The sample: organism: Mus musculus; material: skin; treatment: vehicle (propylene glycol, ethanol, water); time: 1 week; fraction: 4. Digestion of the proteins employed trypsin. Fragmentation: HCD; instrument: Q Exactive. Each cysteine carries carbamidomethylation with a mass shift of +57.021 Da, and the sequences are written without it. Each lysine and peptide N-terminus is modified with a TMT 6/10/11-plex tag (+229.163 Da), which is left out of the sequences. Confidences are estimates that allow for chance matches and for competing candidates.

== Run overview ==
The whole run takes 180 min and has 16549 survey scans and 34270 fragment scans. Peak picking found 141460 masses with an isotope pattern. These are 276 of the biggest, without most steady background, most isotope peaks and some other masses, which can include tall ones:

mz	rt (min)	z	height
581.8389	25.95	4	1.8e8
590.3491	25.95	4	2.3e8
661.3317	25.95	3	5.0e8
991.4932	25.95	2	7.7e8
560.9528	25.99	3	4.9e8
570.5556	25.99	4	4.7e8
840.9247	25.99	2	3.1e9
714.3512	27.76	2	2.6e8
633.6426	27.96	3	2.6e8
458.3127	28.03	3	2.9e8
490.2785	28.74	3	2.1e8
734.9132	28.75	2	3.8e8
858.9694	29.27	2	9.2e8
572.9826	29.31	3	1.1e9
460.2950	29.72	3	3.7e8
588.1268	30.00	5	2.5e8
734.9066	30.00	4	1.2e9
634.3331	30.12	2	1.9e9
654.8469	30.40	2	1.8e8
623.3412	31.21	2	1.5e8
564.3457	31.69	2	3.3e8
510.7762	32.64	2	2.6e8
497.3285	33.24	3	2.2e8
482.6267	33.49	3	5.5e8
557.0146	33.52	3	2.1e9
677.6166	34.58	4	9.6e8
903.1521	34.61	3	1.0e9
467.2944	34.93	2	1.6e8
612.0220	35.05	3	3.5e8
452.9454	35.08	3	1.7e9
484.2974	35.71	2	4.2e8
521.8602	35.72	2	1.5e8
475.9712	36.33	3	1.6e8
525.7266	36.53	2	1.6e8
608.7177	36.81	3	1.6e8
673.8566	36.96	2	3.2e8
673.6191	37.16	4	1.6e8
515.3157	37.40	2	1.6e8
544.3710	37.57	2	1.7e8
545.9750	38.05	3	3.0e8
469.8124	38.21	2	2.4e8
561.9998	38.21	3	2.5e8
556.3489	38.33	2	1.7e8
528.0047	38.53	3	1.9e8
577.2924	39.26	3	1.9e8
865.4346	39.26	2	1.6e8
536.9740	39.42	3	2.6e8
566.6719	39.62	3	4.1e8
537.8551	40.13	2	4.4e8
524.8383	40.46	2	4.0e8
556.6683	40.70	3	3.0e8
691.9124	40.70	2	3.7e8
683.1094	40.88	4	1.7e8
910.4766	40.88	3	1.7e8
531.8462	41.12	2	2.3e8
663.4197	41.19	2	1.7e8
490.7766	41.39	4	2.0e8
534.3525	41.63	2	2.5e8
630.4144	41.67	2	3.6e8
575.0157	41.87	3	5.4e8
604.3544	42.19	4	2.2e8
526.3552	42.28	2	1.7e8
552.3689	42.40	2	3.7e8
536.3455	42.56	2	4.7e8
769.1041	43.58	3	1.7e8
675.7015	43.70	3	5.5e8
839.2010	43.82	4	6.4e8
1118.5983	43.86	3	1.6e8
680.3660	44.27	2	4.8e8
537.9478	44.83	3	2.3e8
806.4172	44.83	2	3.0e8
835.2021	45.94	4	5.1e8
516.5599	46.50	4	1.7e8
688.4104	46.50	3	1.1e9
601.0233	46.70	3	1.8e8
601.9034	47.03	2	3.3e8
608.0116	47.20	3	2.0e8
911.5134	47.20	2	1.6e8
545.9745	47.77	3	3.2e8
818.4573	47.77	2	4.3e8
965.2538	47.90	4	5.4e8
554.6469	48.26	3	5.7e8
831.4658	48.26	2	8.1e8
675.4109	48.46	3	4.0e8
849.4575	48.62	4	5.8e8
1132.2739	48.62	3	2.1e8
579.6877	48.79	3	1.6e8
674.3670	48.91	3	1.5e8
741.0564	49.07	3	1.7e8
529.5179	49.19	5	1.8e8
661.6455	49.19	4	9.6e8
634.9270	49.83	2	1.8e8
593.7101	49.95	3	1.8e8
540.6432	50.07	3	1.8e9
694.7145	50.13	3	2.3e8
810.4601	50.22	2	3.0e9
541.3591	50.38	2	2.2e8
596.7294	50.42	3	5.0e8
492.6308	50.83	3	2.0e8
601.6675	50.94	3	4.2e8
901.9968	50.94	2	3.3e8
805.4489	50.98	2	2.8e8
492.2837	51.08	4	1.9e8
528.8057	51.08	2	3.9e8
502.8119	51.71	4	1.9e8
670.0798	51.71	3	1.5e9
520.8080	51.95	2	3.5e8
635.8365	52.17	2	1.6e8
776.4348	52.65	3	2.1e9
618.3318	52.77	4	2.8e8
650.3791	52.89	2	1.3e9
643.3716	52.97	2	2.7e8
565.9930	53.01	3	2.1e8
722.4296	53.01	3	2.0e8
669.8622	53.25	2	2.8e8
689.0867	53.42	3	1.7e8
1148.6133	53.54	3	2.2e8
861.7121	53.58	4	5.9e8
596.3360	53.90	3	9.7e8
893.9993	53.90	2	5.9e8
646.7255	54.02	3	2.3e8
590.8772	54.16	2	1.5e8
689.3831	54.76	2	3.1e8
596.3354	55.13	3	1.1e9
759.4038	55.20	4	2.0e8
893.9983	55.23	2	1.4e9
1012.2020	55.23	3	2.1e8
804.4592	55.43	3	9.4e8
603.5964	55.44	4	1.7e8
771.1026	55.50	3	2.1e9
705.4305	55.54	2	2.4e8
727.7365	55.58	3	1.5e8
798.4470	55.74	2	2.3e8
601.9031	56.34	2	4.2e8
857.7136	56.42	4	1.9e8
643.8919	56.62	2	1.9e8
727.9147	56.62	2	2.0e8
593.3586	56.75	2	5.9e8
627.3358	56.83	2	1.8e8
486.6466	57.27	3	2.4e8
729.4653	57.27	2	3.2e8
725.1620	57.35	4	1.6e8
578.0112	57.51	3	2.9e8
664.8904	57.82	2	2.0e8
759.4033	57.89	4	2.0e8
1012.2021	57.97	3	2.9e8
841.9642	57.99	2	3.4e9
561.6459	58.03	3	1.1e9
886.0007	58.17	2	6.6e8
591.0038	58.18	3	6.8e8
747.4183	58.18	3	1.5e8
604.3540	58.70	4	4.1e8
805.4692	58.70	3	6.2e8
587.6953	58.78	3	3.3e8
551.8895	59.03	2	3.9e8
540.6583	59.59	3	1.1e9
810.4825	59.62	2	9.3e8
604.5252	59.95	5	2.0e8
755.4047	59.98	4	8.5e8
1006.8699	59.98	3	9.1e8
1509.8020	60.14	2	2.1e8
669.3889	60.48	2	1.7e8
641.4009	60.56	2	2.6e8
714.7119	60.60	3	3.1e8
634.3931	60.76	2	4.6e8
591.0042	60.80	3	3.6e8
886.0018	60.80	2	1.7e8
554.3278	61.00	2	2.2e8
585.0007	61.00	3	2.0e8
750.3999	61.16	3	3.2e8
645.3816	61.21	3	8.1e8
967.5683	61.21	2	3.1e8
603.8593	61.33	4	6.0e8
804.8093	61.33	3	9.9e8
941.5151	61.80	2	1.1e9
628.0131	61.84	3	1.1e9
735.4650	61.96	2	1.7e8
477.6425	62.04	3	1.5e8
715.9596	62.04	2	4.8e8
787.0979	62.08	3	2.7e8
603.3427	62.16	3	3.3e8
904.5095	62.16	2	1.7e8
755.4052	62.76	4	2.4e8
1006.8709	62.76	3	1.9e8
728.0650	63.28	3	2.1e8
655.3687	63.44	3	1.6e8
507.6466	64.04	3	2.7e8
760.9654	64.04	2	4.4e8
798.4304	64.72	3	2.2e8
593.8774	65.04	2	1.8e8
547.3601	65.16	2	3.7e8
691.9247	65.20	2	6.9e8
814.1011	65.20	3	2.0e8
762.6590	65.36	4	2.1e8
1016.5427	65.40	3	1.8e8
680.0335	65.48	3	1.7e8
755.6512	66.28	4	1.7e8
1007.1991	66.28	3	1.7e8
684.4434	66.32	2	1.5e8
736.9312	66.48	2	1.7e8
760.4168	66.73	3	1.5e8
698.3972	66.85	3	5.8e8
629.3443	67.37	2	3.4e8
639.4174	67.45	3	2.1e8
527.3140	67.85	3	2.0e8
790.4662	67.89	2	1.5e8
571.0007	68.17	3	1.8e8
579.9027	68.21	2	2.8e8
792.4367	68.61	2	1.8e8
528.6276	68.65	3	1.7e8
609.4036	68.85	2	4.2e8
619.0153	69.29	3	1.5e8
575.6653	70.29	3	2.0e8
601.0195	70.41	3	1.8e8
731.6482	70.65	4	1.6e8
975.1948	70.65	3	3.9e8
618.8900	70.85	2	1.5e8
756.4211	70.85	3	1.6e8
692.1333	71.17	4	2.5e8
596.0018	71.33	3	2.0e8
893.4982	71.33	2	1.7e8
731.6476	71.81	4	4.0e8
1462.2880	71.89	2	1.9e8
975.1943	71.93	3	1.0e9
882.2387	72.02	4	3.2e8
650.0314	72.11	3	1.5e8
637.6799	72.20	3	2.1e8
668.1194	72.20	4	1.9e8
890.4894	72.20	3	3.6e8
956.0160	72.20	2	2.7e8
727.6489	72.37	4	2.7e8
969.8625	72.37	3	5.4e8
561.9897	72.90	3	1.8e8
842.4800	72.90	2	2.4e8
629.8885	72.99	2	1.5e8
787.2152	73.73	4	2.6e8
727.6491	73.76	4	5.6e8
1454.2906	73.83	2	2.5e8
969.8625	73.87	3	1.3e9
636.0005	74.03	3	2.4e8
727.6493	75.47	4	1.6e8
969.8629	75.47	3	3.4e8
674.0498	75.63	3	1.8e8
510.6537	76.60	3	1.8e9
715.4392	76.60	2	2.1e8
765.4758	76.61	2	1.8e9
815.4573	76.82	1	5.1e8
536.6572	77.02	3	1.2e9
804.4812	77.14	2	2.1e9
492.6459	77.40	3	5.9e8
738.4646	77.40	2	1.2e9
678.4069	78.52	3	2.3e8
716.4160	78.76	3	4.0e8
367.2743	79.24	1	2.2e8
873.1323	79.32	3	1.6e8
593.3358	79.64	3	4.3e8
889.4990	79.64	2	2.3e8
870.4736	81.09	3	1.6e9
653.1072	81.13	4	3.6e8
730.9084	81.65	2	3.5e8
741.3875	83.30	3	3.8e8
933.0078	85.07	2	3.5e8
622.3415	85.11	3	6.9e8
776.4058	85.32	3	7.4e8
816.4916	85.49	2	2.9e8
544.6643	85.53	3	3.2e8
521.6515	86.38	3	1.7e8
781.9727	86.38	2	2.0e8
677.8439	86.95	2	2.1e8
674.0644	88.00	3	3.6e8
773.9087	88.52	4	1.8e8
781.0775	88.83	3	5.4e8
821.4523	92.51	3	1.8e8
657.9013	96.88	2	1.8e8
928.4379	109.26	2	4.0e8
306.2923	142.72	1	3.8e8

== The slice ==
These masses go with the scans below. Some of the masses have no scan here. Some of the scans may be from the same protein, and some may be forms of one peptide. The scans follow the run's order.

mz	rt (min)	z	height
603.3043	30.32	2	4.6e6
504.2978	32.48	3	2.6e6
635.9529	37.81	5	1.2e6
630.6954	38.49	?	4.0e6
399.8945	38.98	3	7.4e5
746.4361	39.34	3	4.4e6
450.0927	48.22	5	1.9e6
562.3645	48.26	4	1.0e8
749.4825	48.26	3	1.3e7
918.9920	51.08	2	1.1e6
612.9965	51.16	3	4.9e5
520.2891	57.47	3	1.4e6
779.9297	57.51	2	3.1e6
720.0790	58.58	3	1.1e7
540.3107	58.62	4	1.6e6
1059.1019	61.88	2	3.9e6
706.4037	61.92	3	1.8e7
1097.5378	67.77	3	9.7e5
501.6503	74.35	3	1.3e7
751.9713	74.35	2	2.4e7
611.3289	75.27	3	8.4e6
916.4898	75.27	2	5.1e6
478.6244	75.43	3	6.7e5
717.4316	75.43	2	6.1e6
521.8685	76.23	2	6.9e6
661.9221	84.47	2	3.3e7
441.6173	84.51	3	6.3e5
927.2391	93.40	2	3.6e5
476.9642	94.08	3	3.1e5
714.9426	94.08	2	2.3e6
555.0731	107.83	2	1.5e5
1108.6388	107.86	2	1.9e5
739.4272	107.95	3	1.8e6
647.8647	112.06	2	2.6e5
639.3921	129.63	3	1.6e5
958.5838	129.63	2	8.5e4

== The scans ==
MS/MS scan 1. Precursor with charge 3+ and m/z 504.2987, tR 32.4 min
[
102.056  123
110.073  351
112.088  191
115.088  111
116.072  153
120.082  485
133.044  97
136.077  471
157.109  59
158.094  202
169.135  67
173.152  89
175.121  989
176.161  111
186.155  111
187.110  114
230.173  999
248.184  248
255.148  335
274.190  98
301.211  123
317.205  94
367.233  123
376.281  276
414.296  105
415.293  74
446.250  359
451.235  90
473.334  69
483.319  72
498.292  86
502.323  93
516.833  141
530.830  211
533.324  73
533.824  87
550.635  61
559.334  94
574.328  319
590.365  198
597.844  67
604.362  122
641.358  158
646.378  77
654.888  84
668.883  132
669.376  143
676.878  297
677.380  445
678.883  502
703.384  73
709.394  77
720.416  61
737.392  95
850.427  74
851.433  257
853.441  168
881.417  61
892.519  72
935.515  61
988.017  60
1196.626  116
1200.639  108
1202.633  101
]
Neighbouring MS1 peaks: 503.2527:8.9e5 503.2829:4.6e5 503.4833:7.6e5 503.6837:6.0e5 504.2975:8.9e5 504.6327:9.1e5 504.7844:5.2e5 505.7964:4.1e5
Matches:
#1 SELSGKFER (99%)
From: Annexin A8 (Anxa8, O35640, Mus musculus)
Interpreted peaks: 102.056: imm(E) | 112.088: imm(R-NH3) | 120.082: imm(F) | 157.109: y1-H2O | 158.094: y1-NH3 | 175.121: y1 | 230.173: intact tag | 317.205: b1 | 446.250: b2 | 451.235: y3 | 498.292: precursor-H2O+++ | 502.323: int. SGK | 530.830: b6++ | 533.324: y7++ | 533.824: y7++ iso1 | 559.334: b3 | 597.844: y8++ | 604.362: b7++ | 668.883: b8++ | 703.384: b5 | 935.515: y6-NH3

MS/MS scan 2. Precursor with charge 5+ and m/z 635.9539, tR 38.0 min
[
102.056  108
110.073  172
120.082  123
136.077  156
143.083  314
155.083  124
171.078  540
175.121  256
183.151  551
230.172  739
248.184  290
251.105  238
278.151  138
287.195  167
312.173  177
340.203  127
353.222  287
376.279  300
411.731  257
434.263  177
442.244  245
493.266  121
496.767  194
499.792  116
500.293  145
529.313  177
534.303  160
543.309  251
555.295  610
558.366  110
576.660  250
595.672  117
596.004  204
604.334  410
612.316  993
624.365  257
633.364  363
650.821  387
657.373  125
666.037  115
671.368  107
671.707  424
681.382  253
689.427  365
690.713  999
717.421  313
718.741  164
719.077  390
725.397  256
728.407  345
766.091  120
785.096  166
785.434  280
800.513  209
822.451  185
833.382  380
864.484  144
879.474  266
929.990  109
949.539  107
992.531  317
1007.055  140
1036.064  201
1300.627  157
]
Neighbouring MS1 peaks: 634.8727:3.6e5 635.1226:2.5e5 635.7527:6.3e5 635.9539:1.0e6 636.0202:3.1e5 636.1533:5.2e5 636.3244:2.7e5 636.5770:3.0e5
Matches: no peptide assigned

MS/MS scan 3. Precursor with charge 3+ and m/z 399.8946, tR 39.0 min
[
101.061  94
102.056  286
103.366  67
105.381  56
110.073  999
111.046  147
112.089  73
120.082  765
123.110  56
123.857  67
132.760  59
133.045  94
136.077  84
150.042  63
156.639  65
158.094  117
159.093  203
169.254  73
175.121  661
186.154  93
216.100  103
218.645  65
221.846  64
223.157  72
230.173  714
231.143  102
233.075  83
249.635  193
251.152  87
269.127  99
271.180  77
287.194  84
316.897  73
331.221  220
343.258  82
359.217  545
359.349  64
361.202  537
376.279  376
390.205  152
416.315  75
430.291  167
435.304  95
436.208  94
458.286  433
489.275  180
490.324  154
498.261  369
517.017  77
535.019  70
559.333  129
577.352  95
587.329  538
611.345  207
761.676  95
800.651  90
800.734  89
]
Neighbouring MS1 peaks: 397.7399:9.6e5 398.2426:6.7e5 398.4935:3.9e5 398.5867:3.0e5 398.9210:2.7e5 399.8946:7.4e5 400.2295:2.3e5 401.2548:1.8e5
Matches:
#1 EVELHWR (99%)
From: MAP kinase-activated protein kinase 2 (Mapkapk2, P49138, Mus musculus)
Interpreted peaks: 102.056: imm(E) | 110.073: imm(H) | 112.089: imm(R-NH3) | 158.094: y1-NH3 | 159.093: imm(W) | 175.121: y1 | 223.157: int. LH-CO | 230.173: intact tag | 249.635: y3++ | 251.152: int. LH | 331.221: a1 | 359.217: b1 | 361.202: y2 | 430.291: a2 | 458.286: b2 | 498.261: y3 | 559.333: a3 | 587.329: b3 | 611.345: y4

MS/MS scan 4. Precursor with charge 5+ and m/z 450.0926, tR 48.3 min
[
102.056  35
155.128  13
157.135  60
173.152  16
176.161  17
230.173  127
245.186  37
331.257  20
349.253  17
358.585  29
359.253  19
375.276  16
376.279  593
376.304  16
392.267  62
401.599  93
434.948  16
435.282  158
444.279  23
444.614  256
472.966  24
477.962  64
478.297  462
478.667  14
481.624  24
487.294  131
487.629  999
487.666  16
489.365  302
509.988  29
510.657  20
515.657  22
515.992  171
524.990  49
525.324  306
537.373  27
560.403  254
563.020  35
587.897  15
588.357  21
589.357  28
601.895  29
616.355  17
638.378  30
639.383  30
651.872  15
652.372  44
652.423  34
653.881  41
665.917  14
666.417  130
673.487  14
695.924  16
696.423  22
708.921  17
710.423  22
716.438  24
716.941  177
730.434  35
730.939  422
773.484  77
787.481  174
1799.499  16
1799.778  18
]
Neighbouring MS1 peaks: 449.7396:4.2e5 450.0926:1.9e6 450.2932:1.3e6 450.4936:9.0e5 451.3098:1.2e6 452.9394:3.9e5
Matches:
#1 KKEEEELIALK (99%)
From: Troponin T, fast skeletal muscle (Tnnt3, Q9QZ47, Mus musculus) (or a close relative)
Interpreted peaks: 102.056: imm(E) | 230.173: intact tag | 245.186: y2++ | 358.585: b3+++ | 359.253: y1-NH3 | 376.279: y1 | 401.599: b4+++ | 444.614: b5+++ | 487.629: b6+++ | 489.365: y2 | 525.324: b7+++ | 537.373: b3++ | 560.403: y3 | 563.020: b8+++ | 601.895: b4++ | 616.355: int. KEE | 651.872: y9++ | 666.417: b5++ | 673.487: y4 | 730.939: b6++ | 787.481: b7++

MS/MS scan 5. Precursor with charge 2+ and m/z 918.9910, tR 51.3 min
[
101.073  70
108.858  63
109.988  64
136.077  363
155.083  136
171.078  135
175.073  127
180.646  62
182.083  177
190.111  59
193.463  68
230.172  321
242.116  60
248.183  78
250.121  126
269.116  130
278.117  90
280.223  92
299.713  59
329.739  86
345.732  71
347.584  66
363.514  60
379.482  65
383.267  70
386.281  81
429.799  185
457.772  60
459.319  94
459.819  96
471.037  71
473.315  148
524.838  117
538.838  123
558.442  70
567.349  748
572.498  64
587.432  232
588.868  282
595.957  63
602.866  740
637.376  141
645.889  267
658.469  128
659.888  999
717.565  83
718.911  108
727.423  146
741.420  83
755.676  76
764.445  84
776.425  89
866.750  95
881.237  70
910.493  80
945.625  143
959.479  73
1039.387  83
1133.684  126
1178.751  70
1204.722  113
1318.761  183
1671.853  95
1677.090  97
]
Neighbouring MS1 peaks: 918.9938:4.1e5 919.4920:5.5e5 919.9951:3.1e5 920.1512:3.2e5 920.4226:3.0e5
Matches:
#1 KALSSMGANYSSY (99%)
From: Troponin T, fast skeletal muscle (Tnnt3, Q9QZ47, Mus musculus)
Interpreted peaks: 136.077: imm(Y) | 175.073: int. SS | 182.083: y1 | 230.172: intact tag | 250.121: int. NY-CO | 269.116: y2 | 278.117: int. NY | 538.838: b6++ | 567.349: b7++ | 587.432: b1 | 602.866: b8++ | 658.469: b2 | 659.888: b9++ | 741.420: b10++ | 776.425: b11-NH3++ | 945.625: b5 | 1133.684: b7 | 1204.722: b8 | 1318.761: b9

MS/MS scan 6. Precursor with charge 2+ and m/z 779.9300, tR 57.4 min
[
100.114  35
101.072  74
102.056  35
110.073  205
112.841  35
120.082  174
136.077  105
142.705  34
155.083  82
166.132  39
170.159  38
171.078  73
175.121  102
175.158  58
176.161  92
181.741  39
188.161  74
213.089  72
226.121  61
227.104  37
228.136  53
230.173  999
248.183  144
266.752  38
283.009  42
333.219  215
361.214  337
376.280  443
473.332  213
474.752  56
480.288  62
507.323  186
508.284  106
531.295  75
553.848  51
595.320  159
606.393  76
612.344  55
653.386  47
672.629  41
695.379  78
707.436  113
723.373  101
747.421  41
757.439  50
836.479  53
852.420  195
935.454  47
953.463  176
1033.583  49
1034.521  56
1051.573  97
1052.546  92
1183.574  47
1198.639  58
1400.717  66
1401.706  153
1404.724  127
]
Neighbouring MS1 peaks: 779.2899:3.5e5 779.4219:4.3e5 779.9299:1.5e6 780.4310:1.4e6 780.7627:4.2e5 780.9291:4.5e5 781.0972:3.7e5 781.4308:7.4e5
Matches:
#1 MFSQETVMK (99%)
From: Adipocyte plasma membrane-associated protein (Apmap, Q9D7N9, Mus musculus)
Interpreted peaks: 101.072: imm(Q) | 102.056: imm(E) | 120.082: imm(F) | 230.173: intact tag | 333.219: a1 | 361.214: b1 | 376.280: y1 | 480.288: a2 | 507.323: y2 | 508.284: b2 | 595.320: b3 | 606.393: y3 | 695.379: a4 | 707.436: y4 | 723.373: b4 | 836.479: y5 | 852.420: b5 | 935.454: b6-H2O | 953.463: b6 | 1033.583: y7-H2O | 1034.521: b7-H2O | 1051.573: y7 | 1052.546: b7 | 1183.574: b8 | 1198.639: y8

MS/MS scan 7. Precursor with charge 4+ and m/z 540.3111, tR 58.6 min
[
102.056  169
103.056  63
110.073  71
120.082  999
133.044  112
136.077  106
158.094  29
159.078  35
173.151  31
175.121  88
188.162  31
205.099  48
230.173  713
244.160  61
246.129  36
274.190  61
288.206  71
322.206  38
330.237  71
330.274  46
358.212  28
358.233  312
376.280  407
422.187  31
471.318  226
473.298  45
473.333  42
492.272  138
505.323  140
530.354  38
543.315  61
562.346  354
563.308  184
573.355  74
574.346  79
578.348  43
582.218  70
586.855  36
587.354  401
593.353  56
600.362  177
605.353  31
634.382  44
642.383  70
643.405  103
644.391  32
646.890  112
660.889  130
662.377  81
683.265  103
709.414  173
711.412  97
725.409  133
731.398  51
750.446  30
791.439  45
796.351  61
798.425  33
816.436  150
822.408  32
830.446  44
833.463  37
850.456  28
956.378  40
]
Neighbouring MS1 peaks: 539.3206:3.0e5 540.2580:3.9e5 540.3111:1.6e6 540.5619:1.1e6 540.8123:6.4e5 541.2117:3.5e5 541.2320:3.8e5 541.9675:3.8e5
Matches:
#1 QLETDKFEFGEK (99%)
From: Troponin T, fast skeletal muscle (Tnnt3, Q9QZ47, Mus musculus)
Interpreted peaks: 102.056: imm(E) | 120.082: imm(F) | 205.099: int. FG | 230.173: intact tag | 244.160: y2-H2O++ | 330.237: a1 | 358.233: b1 | 376.280: y1 | 471.318: b2 | 473.298: int. DK | 505.323: y2 | 562.346: y3 | 563.308: y10+++ | 574.346: int. TDK | 578.348: b6-H2O++ | 587.354: b6++ | 600.362: b3 | 634.382: int. KFE | 660.889: b7++ | 709.414: y4 | 725.409: b8++ | 798.425: b5-H2O | 816.436: b5

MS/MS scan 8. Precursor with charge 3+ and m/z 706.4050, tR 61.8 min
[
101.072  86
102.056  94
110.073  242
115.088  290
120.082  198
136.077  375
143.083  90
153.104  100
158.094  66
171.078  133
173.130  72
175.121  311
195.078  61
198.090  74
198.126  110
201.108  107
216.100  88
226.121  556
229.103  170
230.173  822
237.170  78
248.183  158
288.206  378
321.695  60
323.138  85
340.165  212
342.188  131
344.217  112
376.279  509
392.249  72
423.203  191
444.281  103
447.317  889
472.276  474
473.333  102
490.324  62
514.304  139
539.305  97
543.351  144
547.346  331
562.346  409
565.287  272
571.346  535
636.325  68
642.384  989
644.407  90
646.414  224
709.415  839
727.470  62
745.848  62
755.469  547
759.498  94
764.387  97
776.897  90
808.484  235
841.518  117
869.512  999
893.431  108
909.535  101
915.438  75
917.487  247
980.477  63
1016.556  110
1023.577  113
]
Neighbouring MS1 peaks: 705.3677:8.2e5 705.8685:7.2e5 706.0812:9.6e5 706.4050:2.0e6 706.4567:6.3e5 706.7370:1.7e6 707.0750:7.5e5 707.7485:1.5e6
Matches:
#1 NQVALNPQNTVFDAK (99%)
From: Heat shock 70 kDa protein 1A (Hspa1a, Q61696, Mus musculus) (or a close relative)
Interpreted peaks: 101.072: imm(Q) | 120.082: imm(F) | 198.090: int. NT-H2O | 198.126: int. PQ-CO | 216.100: int. NT | 226.121: int. PQ | 230.173: intact tag | 340.165: int. NPQ | 344.217: b1 | 376.279: y1 | 444.281: a2 | 447.317: y2 | 472.276: b2 | 543.351: a3 | 562.346: y3 | 571.346: b3 | 642.384: b4 | 709.415: y4 | 727.470: a5 | 755.469: b5 | 808.484: y5 | 841.518: a6 | 869.512: b6 | 909.535: y6 | 1023.577: y7

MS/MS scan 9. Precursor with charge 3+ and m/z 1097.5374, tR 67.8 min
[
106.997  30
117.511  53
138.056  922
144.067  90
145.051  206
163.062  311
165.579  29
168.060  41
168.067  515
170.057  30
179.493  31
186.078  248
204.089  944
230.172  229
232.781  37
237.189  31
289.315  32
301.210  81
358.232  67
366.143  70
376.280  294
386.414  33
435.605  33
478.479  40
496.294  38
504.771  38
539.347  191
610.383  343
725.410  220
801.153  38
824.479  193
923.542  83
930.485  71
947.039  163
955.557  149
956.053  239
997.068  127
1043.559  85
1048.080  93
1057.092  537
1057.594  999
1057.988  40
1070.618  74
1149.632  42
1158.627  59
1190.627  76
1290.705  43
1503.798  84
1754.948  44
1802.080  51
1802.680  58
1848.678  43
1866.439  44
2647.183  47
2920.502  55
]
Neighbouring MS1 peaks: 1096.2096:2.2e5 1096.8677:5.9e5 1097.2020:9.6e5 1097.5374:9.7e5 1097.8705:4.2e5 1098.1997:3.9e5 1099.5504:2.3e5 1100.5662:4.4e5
Matches:
#1 AGPNGTLFVVDAYK, glycosylated (about 1379 Da of glycan, composition uncertain), taking the precursor as the M+2 isotope peak (90%)
From: Adipocyte plasma membrane-associated protein (Apmap, Q9D7N9, Mus musculus)
Interpreted peaks: 138.056: ox HexNAc fragment | 144.067: ox HexNAc fragment | 168.067: ox HexNAc-2H2O | 186.078: ox HexNAc-H2O | 204.089: ox HexNAc | 230.172: intact tag | 301.210: b1 | 358.232: b2 | 366.143: ox HexHexNAc | 376.280: y1 | 539.347: y2 | 610.383: y3 | 725.410: y4 | 824.479: y5 | 923.542: y6 | 955.557: Y0++ | 956.053: Y0++ iso1 | 1057.092: Y1++ | 1057.594: Y1++ iso1 | 1070.618: y7 | 1158.627: Y2++

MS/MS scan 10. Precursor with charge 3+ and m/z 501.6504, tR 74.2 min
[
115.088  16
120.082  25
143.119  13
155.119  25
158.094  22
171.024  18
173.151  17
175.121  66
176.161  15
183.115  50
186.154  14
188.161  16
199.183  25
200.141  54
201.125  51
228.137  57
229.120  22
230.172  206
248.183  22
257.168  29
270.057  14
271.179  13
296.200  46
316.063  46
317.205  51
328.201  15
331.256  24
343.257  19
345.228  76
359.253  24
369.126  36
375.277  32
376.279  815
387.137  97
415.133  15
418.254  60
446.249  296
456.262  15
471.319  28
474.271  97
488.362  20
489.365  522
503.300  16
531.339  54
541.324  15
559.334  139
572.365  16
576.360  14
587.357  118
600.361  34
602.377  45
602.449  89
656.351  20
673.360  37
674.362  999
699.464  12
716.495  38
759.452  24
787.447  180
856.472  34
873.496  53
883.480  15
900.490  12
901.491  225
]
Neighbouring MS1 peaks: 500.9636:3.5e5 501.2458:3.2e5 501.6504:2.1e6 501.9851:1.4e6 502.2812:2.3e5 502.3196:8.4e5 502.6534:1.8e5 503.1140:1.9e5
Matches:
#1 SEIDLNLIK (99%)
From: Annexin A8 (Anxa8, O35640, Mus musculus)
Interpreted peaks: 200.141: int. LN-CO | 201.125: int. ID-CO | 228.137: int. LN | 229.120: int. ID | 230.172: intact tag | 317.205: b1 | 359.253: y1-NH3 | 376.279: y1 | 418.254: a2 | 446.249: b2 | 489.365: y2 | 531.339: a3 | 541.324: b3-H2O | 559.334: b3 | 602.449: y3 | 656.351: b4-H2O | 674.362: b4 | 699.464: y4-NH3 | 716.495: y4 | 759.452: a5 | 787.447: b5 | 873.496: a6 | 883.480: b6-H2O | 901.491: b6

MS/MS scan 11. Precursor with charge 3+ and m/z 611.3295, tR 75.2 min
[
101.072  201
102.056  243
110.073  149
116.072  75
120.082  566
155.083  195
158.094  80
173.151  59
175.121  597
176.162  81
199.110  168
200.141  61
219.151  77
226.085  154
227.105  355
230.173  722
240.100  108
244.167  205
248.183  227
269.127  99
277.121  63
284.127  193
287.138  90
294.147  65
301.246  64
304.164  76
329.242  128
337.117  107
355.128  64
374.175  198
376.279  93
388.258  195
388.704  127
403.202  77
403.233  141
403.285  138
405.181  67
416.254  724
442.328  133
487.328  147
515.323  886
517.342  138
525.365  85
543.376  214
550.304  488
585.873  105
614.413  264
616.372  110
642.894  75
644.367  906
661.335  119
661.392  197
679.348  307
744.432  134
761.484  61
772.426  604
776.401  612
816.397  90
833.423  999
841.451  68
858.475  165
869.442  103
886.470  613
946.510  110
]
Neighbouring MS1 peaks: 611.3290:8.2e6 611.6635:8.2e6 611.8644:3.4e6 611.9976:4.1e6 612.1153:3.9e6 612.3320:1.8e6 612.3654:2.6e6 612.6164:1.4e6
Matches:
#1 WVEQNLGPEFVER (99%)
From: 5'(3')-deoxyribonucleotidase, cytosolic type (Nt5c, Q9JM14, Mus musculus)
Interpreted peaks: 101.072: imm(Q) | 102.056: imm(E) | 120.082: imm(F) | 155.083: int. GP | 158.094: y1-NH3 | 175.121: y1 | 199.110: int. PE-CO | 227.105: int. PE | 230.173: intact tag | 277.121: int. EF | 284.127: int. GPE | 287.138: y2-NH3 | 304.164: y2 | 374.175: int. PEF | 388.258: a1 | 388.704: y6++ | 403.233: y3 | 416.254: b1 | 487.328: a2 | 515.323: b2 | 550.304: y4 | 616.372: a3 | 644.367: b3 | 661.335: y5-H2O | 679.348: y5 | 744.432: a4 | 772.426: b4 | 776.401: y6 | 816.397: y7-NH3 | 833.423: y7 | 858.475: a5 | 869.442: b5-NH3 | 886.470: b5 | 946.510: y8

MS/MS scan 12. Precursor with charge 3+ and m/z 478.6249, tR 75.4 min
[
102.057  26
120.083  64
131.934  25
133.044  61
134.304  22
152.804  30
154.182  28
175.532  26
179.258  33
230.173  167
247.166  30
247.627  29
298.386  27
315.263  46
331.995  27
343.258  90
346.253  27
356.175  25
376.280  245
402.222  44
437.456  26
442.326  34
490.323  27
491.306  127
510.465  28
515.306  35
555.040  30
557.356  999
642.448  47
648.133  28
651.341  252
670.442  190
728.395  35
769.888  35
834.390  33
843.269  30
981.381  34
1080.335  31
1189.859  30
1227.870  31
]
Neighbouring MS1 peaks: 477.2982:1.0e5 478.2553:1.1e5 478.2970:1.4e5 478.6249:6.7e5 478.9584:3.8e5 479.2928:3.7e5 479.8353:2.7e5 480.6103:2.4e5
Matches:
#1 LVDIICDK (99%)
From: Ras-related protein Rab-3C (Rab3c, P62823, Mus musculus) (or a close relative)
Interpreted peaks: 133.044: imm(C(cam)) | 230.173: intact tag | 315.263: a1 | 343.258: b1 | 376.280: y1 | 442.326: b2 | 491.306: y2 | 557.356: b3 | 642.448: a4 | 651.341: y3 | 670.442: b4

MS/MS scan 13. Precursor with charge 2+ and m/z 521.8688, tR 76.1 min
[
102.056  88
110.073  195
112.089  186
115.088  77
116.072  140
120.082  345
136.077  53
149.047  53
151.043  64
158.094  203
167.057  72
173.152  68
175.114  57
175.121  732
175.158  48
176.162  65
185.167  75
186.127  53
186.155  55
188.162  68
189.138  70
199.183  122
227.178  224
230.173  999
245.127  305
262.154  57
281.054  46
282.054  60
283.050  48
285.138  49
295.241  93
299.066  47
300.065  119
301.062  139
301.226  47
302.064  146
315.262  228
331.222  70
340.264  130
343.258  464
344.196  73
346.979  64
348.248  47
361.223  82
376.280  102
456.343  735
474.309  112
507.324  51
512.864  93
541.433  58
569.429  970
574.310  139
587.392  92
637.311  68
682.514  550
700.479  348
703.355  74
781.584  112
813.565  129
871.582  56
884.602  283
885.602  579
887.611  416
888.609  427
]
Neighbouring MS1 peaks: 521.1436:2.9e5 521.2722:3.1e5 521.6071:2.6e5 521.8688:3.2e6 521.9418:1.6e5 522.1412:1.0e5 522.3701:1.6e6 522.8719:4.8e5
Matches:
#1 LLILVSR (95%)
From: C->U-editing enzyme APOBEC-2 (Apobec2, Q9WV35, Mus musculus)
Interpreted peaks: 112.089: imm(R-NH3) | 158.094: y1-NH3 | 175.121: y1 | 199.183: int. LI-CO | 227.178: int. LI | 230.173: intact tag | 245.127: y2-NH3 | 262.154: y2 | 315.262: a1 | 340.264: int. LIL | 343.258: b1 | 344.196: y3-NH3 | 361.223: y3 | 456.343: b2 | 474.309: y4 | 512.864: precursor-H2O++ | 541.433: a3 | 569.429: b3 | 587.392: y5 | 682.514: b4 | 700.479: y6 | 781.584: b5

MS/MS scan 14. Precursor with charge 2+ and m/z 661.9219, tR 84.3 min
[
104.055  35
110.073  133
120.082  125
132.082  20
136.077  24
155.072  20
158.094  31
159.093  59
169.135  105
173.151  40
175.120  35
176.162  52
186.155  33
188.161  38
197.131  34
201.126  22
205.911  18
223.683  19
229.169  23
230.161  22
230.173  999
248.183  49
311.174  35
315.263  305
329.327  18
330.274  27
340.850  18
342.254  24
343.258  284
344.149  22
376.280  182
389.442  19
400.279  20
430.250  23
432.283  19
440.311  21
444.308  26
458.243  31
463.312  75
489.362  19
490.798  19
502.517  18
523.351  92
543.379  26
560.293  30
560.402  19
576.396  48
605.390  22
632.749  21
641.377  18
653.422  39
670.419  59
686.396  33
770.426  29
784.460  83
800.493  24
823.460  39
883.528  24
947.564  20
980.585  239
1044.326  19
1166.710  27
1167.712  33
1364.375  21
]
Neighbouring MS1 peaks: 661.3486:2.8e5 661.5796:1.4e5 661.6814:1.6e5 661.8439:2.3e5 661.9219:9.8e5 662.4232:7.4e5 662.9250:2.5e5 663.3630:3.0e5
Matches:
#1 LPVNFFK (99%)
From: C->U-editing enzyme APOBEC-2 (Apobec2, Q9WV35, Mus musculus)
Interpreted peaks: 120.082: imm(F) | 230.173: intact tag | 311.174: int. PVN | 315.263: a1 | 343.258: b1 | 376.280: y1 | 440.311: b2 | 458.243: int. PVNF | 490.798: y6++ | 523.351: y2 | 653.422: b4 | 670.419: y3 | 784.460: y4 | 800.493: b5 | 883.528: y5 | 947.564: b6 | 980.585: y6

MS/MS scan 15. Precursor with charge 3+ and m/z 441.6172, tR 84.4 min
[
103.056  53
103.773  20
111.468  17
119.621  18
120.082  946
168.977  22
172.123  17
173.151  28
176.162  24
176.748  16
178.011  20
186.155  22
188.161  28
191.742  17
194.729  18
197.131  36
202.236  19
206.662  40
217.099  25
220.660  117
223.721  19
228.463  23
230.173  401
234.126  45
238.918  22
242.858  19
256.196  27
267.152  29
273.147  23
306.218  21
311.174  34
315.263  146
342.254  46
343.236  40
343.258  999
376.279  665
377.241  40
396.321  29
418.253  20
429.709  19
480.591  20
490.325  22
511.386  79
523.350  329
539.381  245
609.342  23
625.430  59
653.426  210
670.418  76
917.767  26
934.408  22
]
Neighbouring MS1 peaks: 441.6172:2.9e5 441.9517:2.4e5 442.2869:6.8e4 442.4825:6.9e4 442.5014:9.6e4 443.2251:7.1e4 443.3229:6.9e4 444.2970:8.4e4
The same neutral mass as scan 14, at another charge and at about the same time. Recurring here: scan 14's b1, b4, y1, y2 and y3.
Matches:
#1 LPVNFFK (99%)
From: C->U-editing enzyme APOBEC-2 (Apobec2, Q9WV35, Mus musculus)
Interpreted peaks: 120.082: imm(F) | 197.131: int. PV | 230.173: intact tag | 311.174: int. PVN | 315.263: a1 | 343.258: b1 | 376.279: y1 | 511.386: a3 | 523.350: y2 | 539.381: b3 | 625.430: a4 | 653.426: b4 | 670.418: y3

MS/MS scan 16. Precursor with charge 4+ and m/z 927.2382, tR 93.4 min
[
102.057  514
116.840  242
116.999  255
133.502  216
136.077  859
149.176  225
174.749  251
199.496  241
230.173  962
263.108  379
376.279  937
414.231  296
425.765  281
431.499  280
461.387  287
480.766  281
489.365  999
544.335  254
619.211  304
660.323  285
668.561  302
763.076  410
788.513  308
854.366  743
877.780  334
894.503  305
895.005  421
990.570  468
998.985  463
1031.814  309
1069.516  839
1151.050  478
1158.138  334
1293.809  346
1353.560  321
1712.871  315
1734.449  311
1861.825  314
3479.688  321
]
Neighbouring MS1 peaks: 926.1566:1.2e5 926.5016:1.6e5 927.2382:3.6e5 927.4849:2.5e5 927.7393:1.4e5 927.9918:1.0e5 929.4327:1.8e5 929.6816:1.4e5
Matches: none found

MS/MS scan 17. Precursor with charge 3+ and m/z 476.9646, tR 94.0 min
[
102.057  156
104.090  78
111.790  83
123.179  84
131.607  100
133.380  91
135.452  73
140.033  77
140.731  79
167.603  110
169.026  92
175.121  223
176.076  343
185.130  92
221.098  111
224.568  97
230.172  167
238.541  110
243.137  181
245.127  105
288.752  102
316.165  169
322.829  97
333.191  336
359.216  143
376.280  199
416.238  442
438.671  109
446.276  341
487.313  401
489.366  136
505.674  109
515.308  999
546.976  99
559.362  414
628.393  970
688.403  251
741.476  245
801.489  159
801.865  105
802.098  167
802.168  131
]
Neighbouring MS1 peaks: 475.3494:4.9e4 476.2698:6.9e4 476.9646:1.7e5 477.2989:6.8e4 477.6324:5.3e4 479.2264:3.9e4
Matches:
#1 EGVIIEILASR (99%)
From: Annexin A8 (Anxa8, O35640, Mus musculus)
Interpreted peaks: 102.057: imm(E) | 175.121: y1 | 185.130: int. LA | 230.172: intact tag | 243.137: int. IE | 245.127: y2-NH3 | 316.165: y3-NH3 | 333.191: y3 | 359.216: b1 | 416.238: b2 | 446.276: y4 | 487.313: a3 | 515.308: b3 | 559.362: y5 | 628.393: b4 | 688.403: y6 | 741.476: b5 | 801.489: y7

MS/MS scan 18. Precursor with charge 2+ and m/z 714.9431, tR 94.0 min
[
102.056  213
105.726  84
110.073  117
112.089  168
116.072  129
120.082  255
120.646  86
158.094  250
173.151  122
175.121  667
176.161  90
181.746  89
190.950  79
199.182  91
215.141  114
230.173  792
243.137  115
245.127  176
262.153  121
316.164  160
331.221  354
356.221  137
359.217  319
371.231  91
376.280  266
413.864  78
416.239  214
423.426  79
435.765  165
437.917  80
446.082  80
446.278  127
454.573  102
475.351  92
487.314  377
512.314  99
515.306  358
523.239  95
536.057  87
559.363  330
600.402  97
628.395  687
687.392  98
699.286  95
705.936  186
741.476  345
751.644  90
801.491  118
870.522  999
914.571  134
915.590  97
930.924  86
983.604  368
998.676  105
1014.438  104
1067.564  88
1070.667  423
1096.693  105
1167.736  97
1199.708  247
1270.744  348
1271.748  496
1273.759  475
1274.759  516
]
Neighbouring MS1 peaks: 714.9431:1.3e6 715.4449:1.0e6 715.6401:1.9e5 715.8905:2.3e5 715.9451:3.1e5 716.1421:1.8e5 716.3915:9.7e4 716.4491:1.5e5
The same neutral mass as scan 17, at another charge and at about the same time. Shared peaks include scan 17's b2, b3, b4, b5, y1, y4, y5 and y7.
Matches:
#1 EGVIIEILASR (99%)
From: Annexin A8 (Anxa8, O35640, Mus musculus)
Interpreted peaks: 102.056: imm(E) | 112.089: imm(R-NH3) | 158.094: y1-NH3 | 175.121: y1 | 215.141: int. IE-CO | 230.173: intact tag | 243.137: int. IE | 245.127: y2-NH3 | 262.153: y2 | 316.164: y3-NH3 | 331.221: a1 | 356.221: int. IIE | 359.217: b1 | 416.239: b2 | 446.278: y4 | 487.314: a3 | 515.306: b3 | 559.363: y5 | 600.402: a4 | 628.395: b4 | 705.936: precursor-H2O++ | 741.476: b5 | 801.491: y7 | 870.522: b6 | 914.571: y8 | 983.604: b7 | 1070.667: y10 | 1096.693: b8 | 1167.736: b9

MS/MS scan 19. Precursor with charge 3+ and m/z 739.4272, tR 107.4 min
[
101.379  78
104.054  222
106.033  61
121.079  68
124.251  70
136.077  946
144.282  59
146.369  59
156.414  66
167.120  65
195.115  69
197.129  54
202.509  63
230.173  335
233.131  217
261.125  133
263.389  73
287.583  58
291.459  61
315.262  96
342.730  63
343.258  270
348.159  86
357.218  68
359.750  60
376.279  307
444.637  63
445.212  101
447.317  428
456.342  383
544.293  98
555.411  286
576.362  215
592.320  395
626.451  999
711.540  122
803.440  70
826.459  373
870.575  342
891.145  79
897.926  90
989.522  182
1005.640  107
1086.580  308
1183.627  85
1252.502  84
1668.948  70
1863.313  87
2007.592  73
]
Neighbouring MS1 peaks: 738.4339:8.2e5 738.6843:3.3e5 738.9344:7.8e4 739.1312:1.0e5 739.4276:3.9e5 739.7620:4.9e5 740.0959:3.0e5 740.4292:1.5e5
Matches:
#1 LIVALMYPPYSYEAK (99%)
From: Annexin A8 (Anxa8, O35640, Mus musculus)
Interpreted peaks: 104.054: imm(M) | 136.077: imm(Y) | 167.120: int. PP-CO | 195.115: int. PP | 230.173: intact tag | 233.131: int. YP-CO | 261.125: int. YP | 315.262: a1 | 343.258: b1 | 348.159: int. PYS | 376.279: y1 | 445.212: int. PPYS | 447.317: y2 | 456.342: b2 | 555.411: b3 | 576.362: y3 | 592.320: y8++ | 626.451: b4 | 826.459: y5 | 870.575: b6 | 989.522: y6 | 1086.580: y7 | 1183.627: y8

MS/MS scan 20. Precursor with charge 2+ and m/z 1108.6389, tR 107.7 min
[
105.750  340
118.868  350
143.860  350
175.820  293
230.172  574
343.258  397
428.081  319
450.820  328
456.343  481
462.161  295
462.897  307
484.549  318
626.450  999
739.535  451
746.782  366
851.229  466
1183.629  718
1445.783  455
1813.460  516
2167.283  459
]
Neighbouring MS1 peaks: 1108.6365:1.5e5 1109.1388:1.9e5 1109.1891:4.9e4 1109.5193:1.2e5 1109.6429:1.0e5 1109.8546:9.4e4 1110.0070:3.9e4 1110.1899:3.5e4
Same neutral mass as scan 19, at another charge and at about the same time. The peaks in common include that scan's b1, b2, b4 and y8.
Matches:
#1 LIVALMYPPYSYEAK (90%)
From: Annexin A8 (Anxa8, O35640, Mus musculus)
Interpreted peaks: 230.172: intact tag | 343.258: b1 | 456.343: b2 | 626.450: b4 | 739.535: b5 | 1183.629: y8

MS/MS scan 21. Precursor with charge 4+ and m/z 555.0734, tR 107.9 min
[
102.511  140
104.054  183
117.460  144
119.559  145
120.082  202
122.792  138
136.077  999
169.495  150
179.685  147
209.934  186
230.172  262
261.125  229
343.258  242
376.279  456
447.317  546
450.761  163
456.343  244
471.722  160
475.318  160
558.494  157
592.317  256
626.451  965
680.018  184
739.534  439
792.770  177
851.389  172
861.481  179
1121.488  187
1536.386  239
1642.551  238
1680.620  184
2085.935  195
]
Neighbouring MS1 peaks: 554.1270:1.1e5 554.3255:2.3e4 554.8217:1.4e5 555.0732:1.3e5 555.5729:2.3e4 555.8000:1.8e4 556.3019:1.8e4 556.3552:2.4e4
Matches:
#1 LIVALMYPPYSYEAK selected as M+1 (99%)
From: Annexin A8 (Anxa8, O35640, Mus musculus)
Interpreted peaks: 104.054: imm(M) | 136.077: imm(Y) | 230.172: intact tag | 261.125: int. YP | 343.258: b1 | 376.279: y1 | 447.317: y2 | 456.343: b2 | 592.317: y8++ | 626.451: b4 | 739.534: b5

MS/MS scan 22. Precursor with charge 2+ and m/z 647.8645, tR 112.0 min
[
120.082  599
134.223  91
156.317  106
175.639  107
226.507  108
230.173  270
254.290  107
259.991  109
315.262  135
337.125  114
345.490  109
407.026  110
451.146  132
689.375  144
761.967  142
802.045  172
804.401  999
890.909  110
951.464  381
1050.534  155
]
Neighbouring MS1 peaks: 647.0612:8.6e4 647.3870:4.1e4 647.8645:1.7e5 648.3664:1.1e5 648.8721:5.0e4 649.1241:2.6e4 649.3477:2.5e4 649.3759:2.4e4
Matches: no peptide assigned

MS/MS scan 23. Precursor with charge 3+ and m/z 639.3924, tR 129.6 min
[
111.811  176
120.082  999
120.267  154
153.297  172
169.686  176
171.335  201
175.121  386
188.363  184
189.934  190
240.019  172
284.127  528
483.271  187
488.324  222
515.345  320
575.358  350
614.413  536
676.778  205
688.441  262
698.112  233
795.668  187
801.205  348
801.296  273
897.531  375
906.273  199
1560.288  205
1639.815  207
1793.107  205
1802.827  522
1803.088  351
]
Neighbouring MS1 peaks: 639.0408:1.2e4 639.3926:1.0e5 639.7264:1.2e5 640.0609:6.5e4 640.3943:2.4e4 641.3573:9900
Matches:
#1 LATVPADFALLSSLLR (90%)
From: Leucine-rich repeat-containing protein 40 (Lrrc40, Q9CRC8, Mus musculus)
Interpreted peaks: 120.082: imm(F) | 175.121: y1 | 284.127: int. PAD | 488.324: y4 | 515.345: b3 | 575.358: y5 | 614.413: b4 | 688.441: y6 | 897.531: b7

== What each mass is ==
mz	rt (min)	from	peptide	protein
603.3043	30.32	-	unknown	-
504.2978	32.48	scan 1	SELSGKFER	Anxa8
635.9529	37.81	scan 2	unknown	-
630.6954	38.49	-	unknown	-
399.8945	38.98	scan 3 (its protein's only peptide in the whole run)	EVELHWR	Mapkapk2 (rests on one peptide)
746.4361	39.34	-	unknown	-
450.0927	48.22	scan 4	KKEEEELIALK	Tnnt3 (or a close relative)
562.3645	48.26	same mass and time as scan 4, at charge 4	KKEEEELIALK	Tnnt3 (or a close relative)
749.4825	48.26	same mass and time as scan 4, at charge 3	KKEEEELIALK	Tnnt3 (or a close relative)
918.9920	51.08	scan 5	KALSSMGANYSSY	Tnnt3
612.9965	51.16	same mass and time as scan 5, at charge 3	KALSSMGANYSSY	Tnnt3
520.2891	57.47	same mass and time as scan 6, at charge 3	MFSQETVMK	Apmap
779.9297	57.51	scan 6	MFSQETVMK	Apmap
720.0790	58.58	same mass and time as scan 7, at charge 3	QLETDKFEFGEK	Tnnt3
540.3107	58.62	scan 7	QLETDKFEFGEK	Tnnt3
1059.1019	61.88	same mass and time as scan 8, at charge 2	NQVALNPQNTVFDAK	Hspa1a (or a close relative)
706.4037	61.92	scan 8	NQVALNPQNTVFDAK	Hspa1a (or a close relative)
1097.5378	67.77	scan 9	AGPNGTLFVVDAYK carrying about 1379 Da of N-glycan of unsettled composition, taking the precursor as the M+2 isotope peak	Apmap
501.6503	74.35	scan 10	SEIDLNLIK	Anxa8
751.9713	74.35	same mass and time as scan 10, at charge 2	SEIDLNLIK	Anxa8
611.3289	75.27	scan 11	WVEQNLGPEFVER	Nt5c
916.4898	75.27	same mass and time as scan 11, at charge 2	WVEQNLGPEFVER	Nt5c
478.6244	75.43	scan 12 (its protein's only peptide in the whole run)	LVDIICDK	Rab3c (or a close relative) (rests on one peptide)
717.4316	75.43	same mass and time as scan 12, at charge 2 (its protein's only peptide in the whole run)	LVDIICDK	Rab3c (or a close relative) (rests on one peptide)
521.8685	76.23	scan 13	LLILVSR	Apobec2
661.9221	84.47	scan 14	LPVNFFK	Apobec2
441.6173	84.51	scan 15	LPVNFFK	Apobec2
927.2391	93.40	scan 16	unknown	-
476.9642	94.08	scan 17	EGVIIEILASR	Anxa8
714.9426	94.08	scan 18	EGVIIEILASR	Anxa8
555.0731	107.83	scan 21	LIVALMYPPYSYEAK selected as M+1	Anxa8
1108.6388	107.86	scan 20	LIVALMYPPYSYEAK	Anxa8
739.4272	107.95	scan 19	LIVALMYPPYSYEAK	Anxa8
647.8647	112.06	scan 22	unknown	-
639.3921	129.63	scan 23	LATVPADFALLSSLLR	Lrrc40
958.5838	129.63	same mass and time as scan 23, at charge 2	LATVPADFALLSSLLR	Lrrc40

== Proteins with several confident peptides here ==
- Scans 1, 10, 17, 18, 19, 20 and 21: 4 peptides of Annexin A8 (Anxa8, O35640, Mus musculus). These scans cover residues 77-100, 113-123 and 284-292 of its 327 residues.
- Scans 4, 5 and 7: 3 peptides of Troponin T, fast skeletal muscle (Tnnt3, Q9QZ47, Mus musculus). These scans cover residues 97-107, 159-171 and 223-234 of its 272 residues. 1 of the peptides could also come from a close relative.
- Scans 6 and 9: 2 peptides of Adipocyte plasma membrane-associated protein (Apmap, Q9D7N9, Mus musculus). These scans cover residues 156-169 and 347-355 of its 415 residues.
- Scans 13, 14 and 15: 2 peptides of C->U-editing enzyme APOBEC-2 (Apobec2, Q9WV35, Mus musculus). These scans cover residues 47-53 and 147-153 of its 224 residues.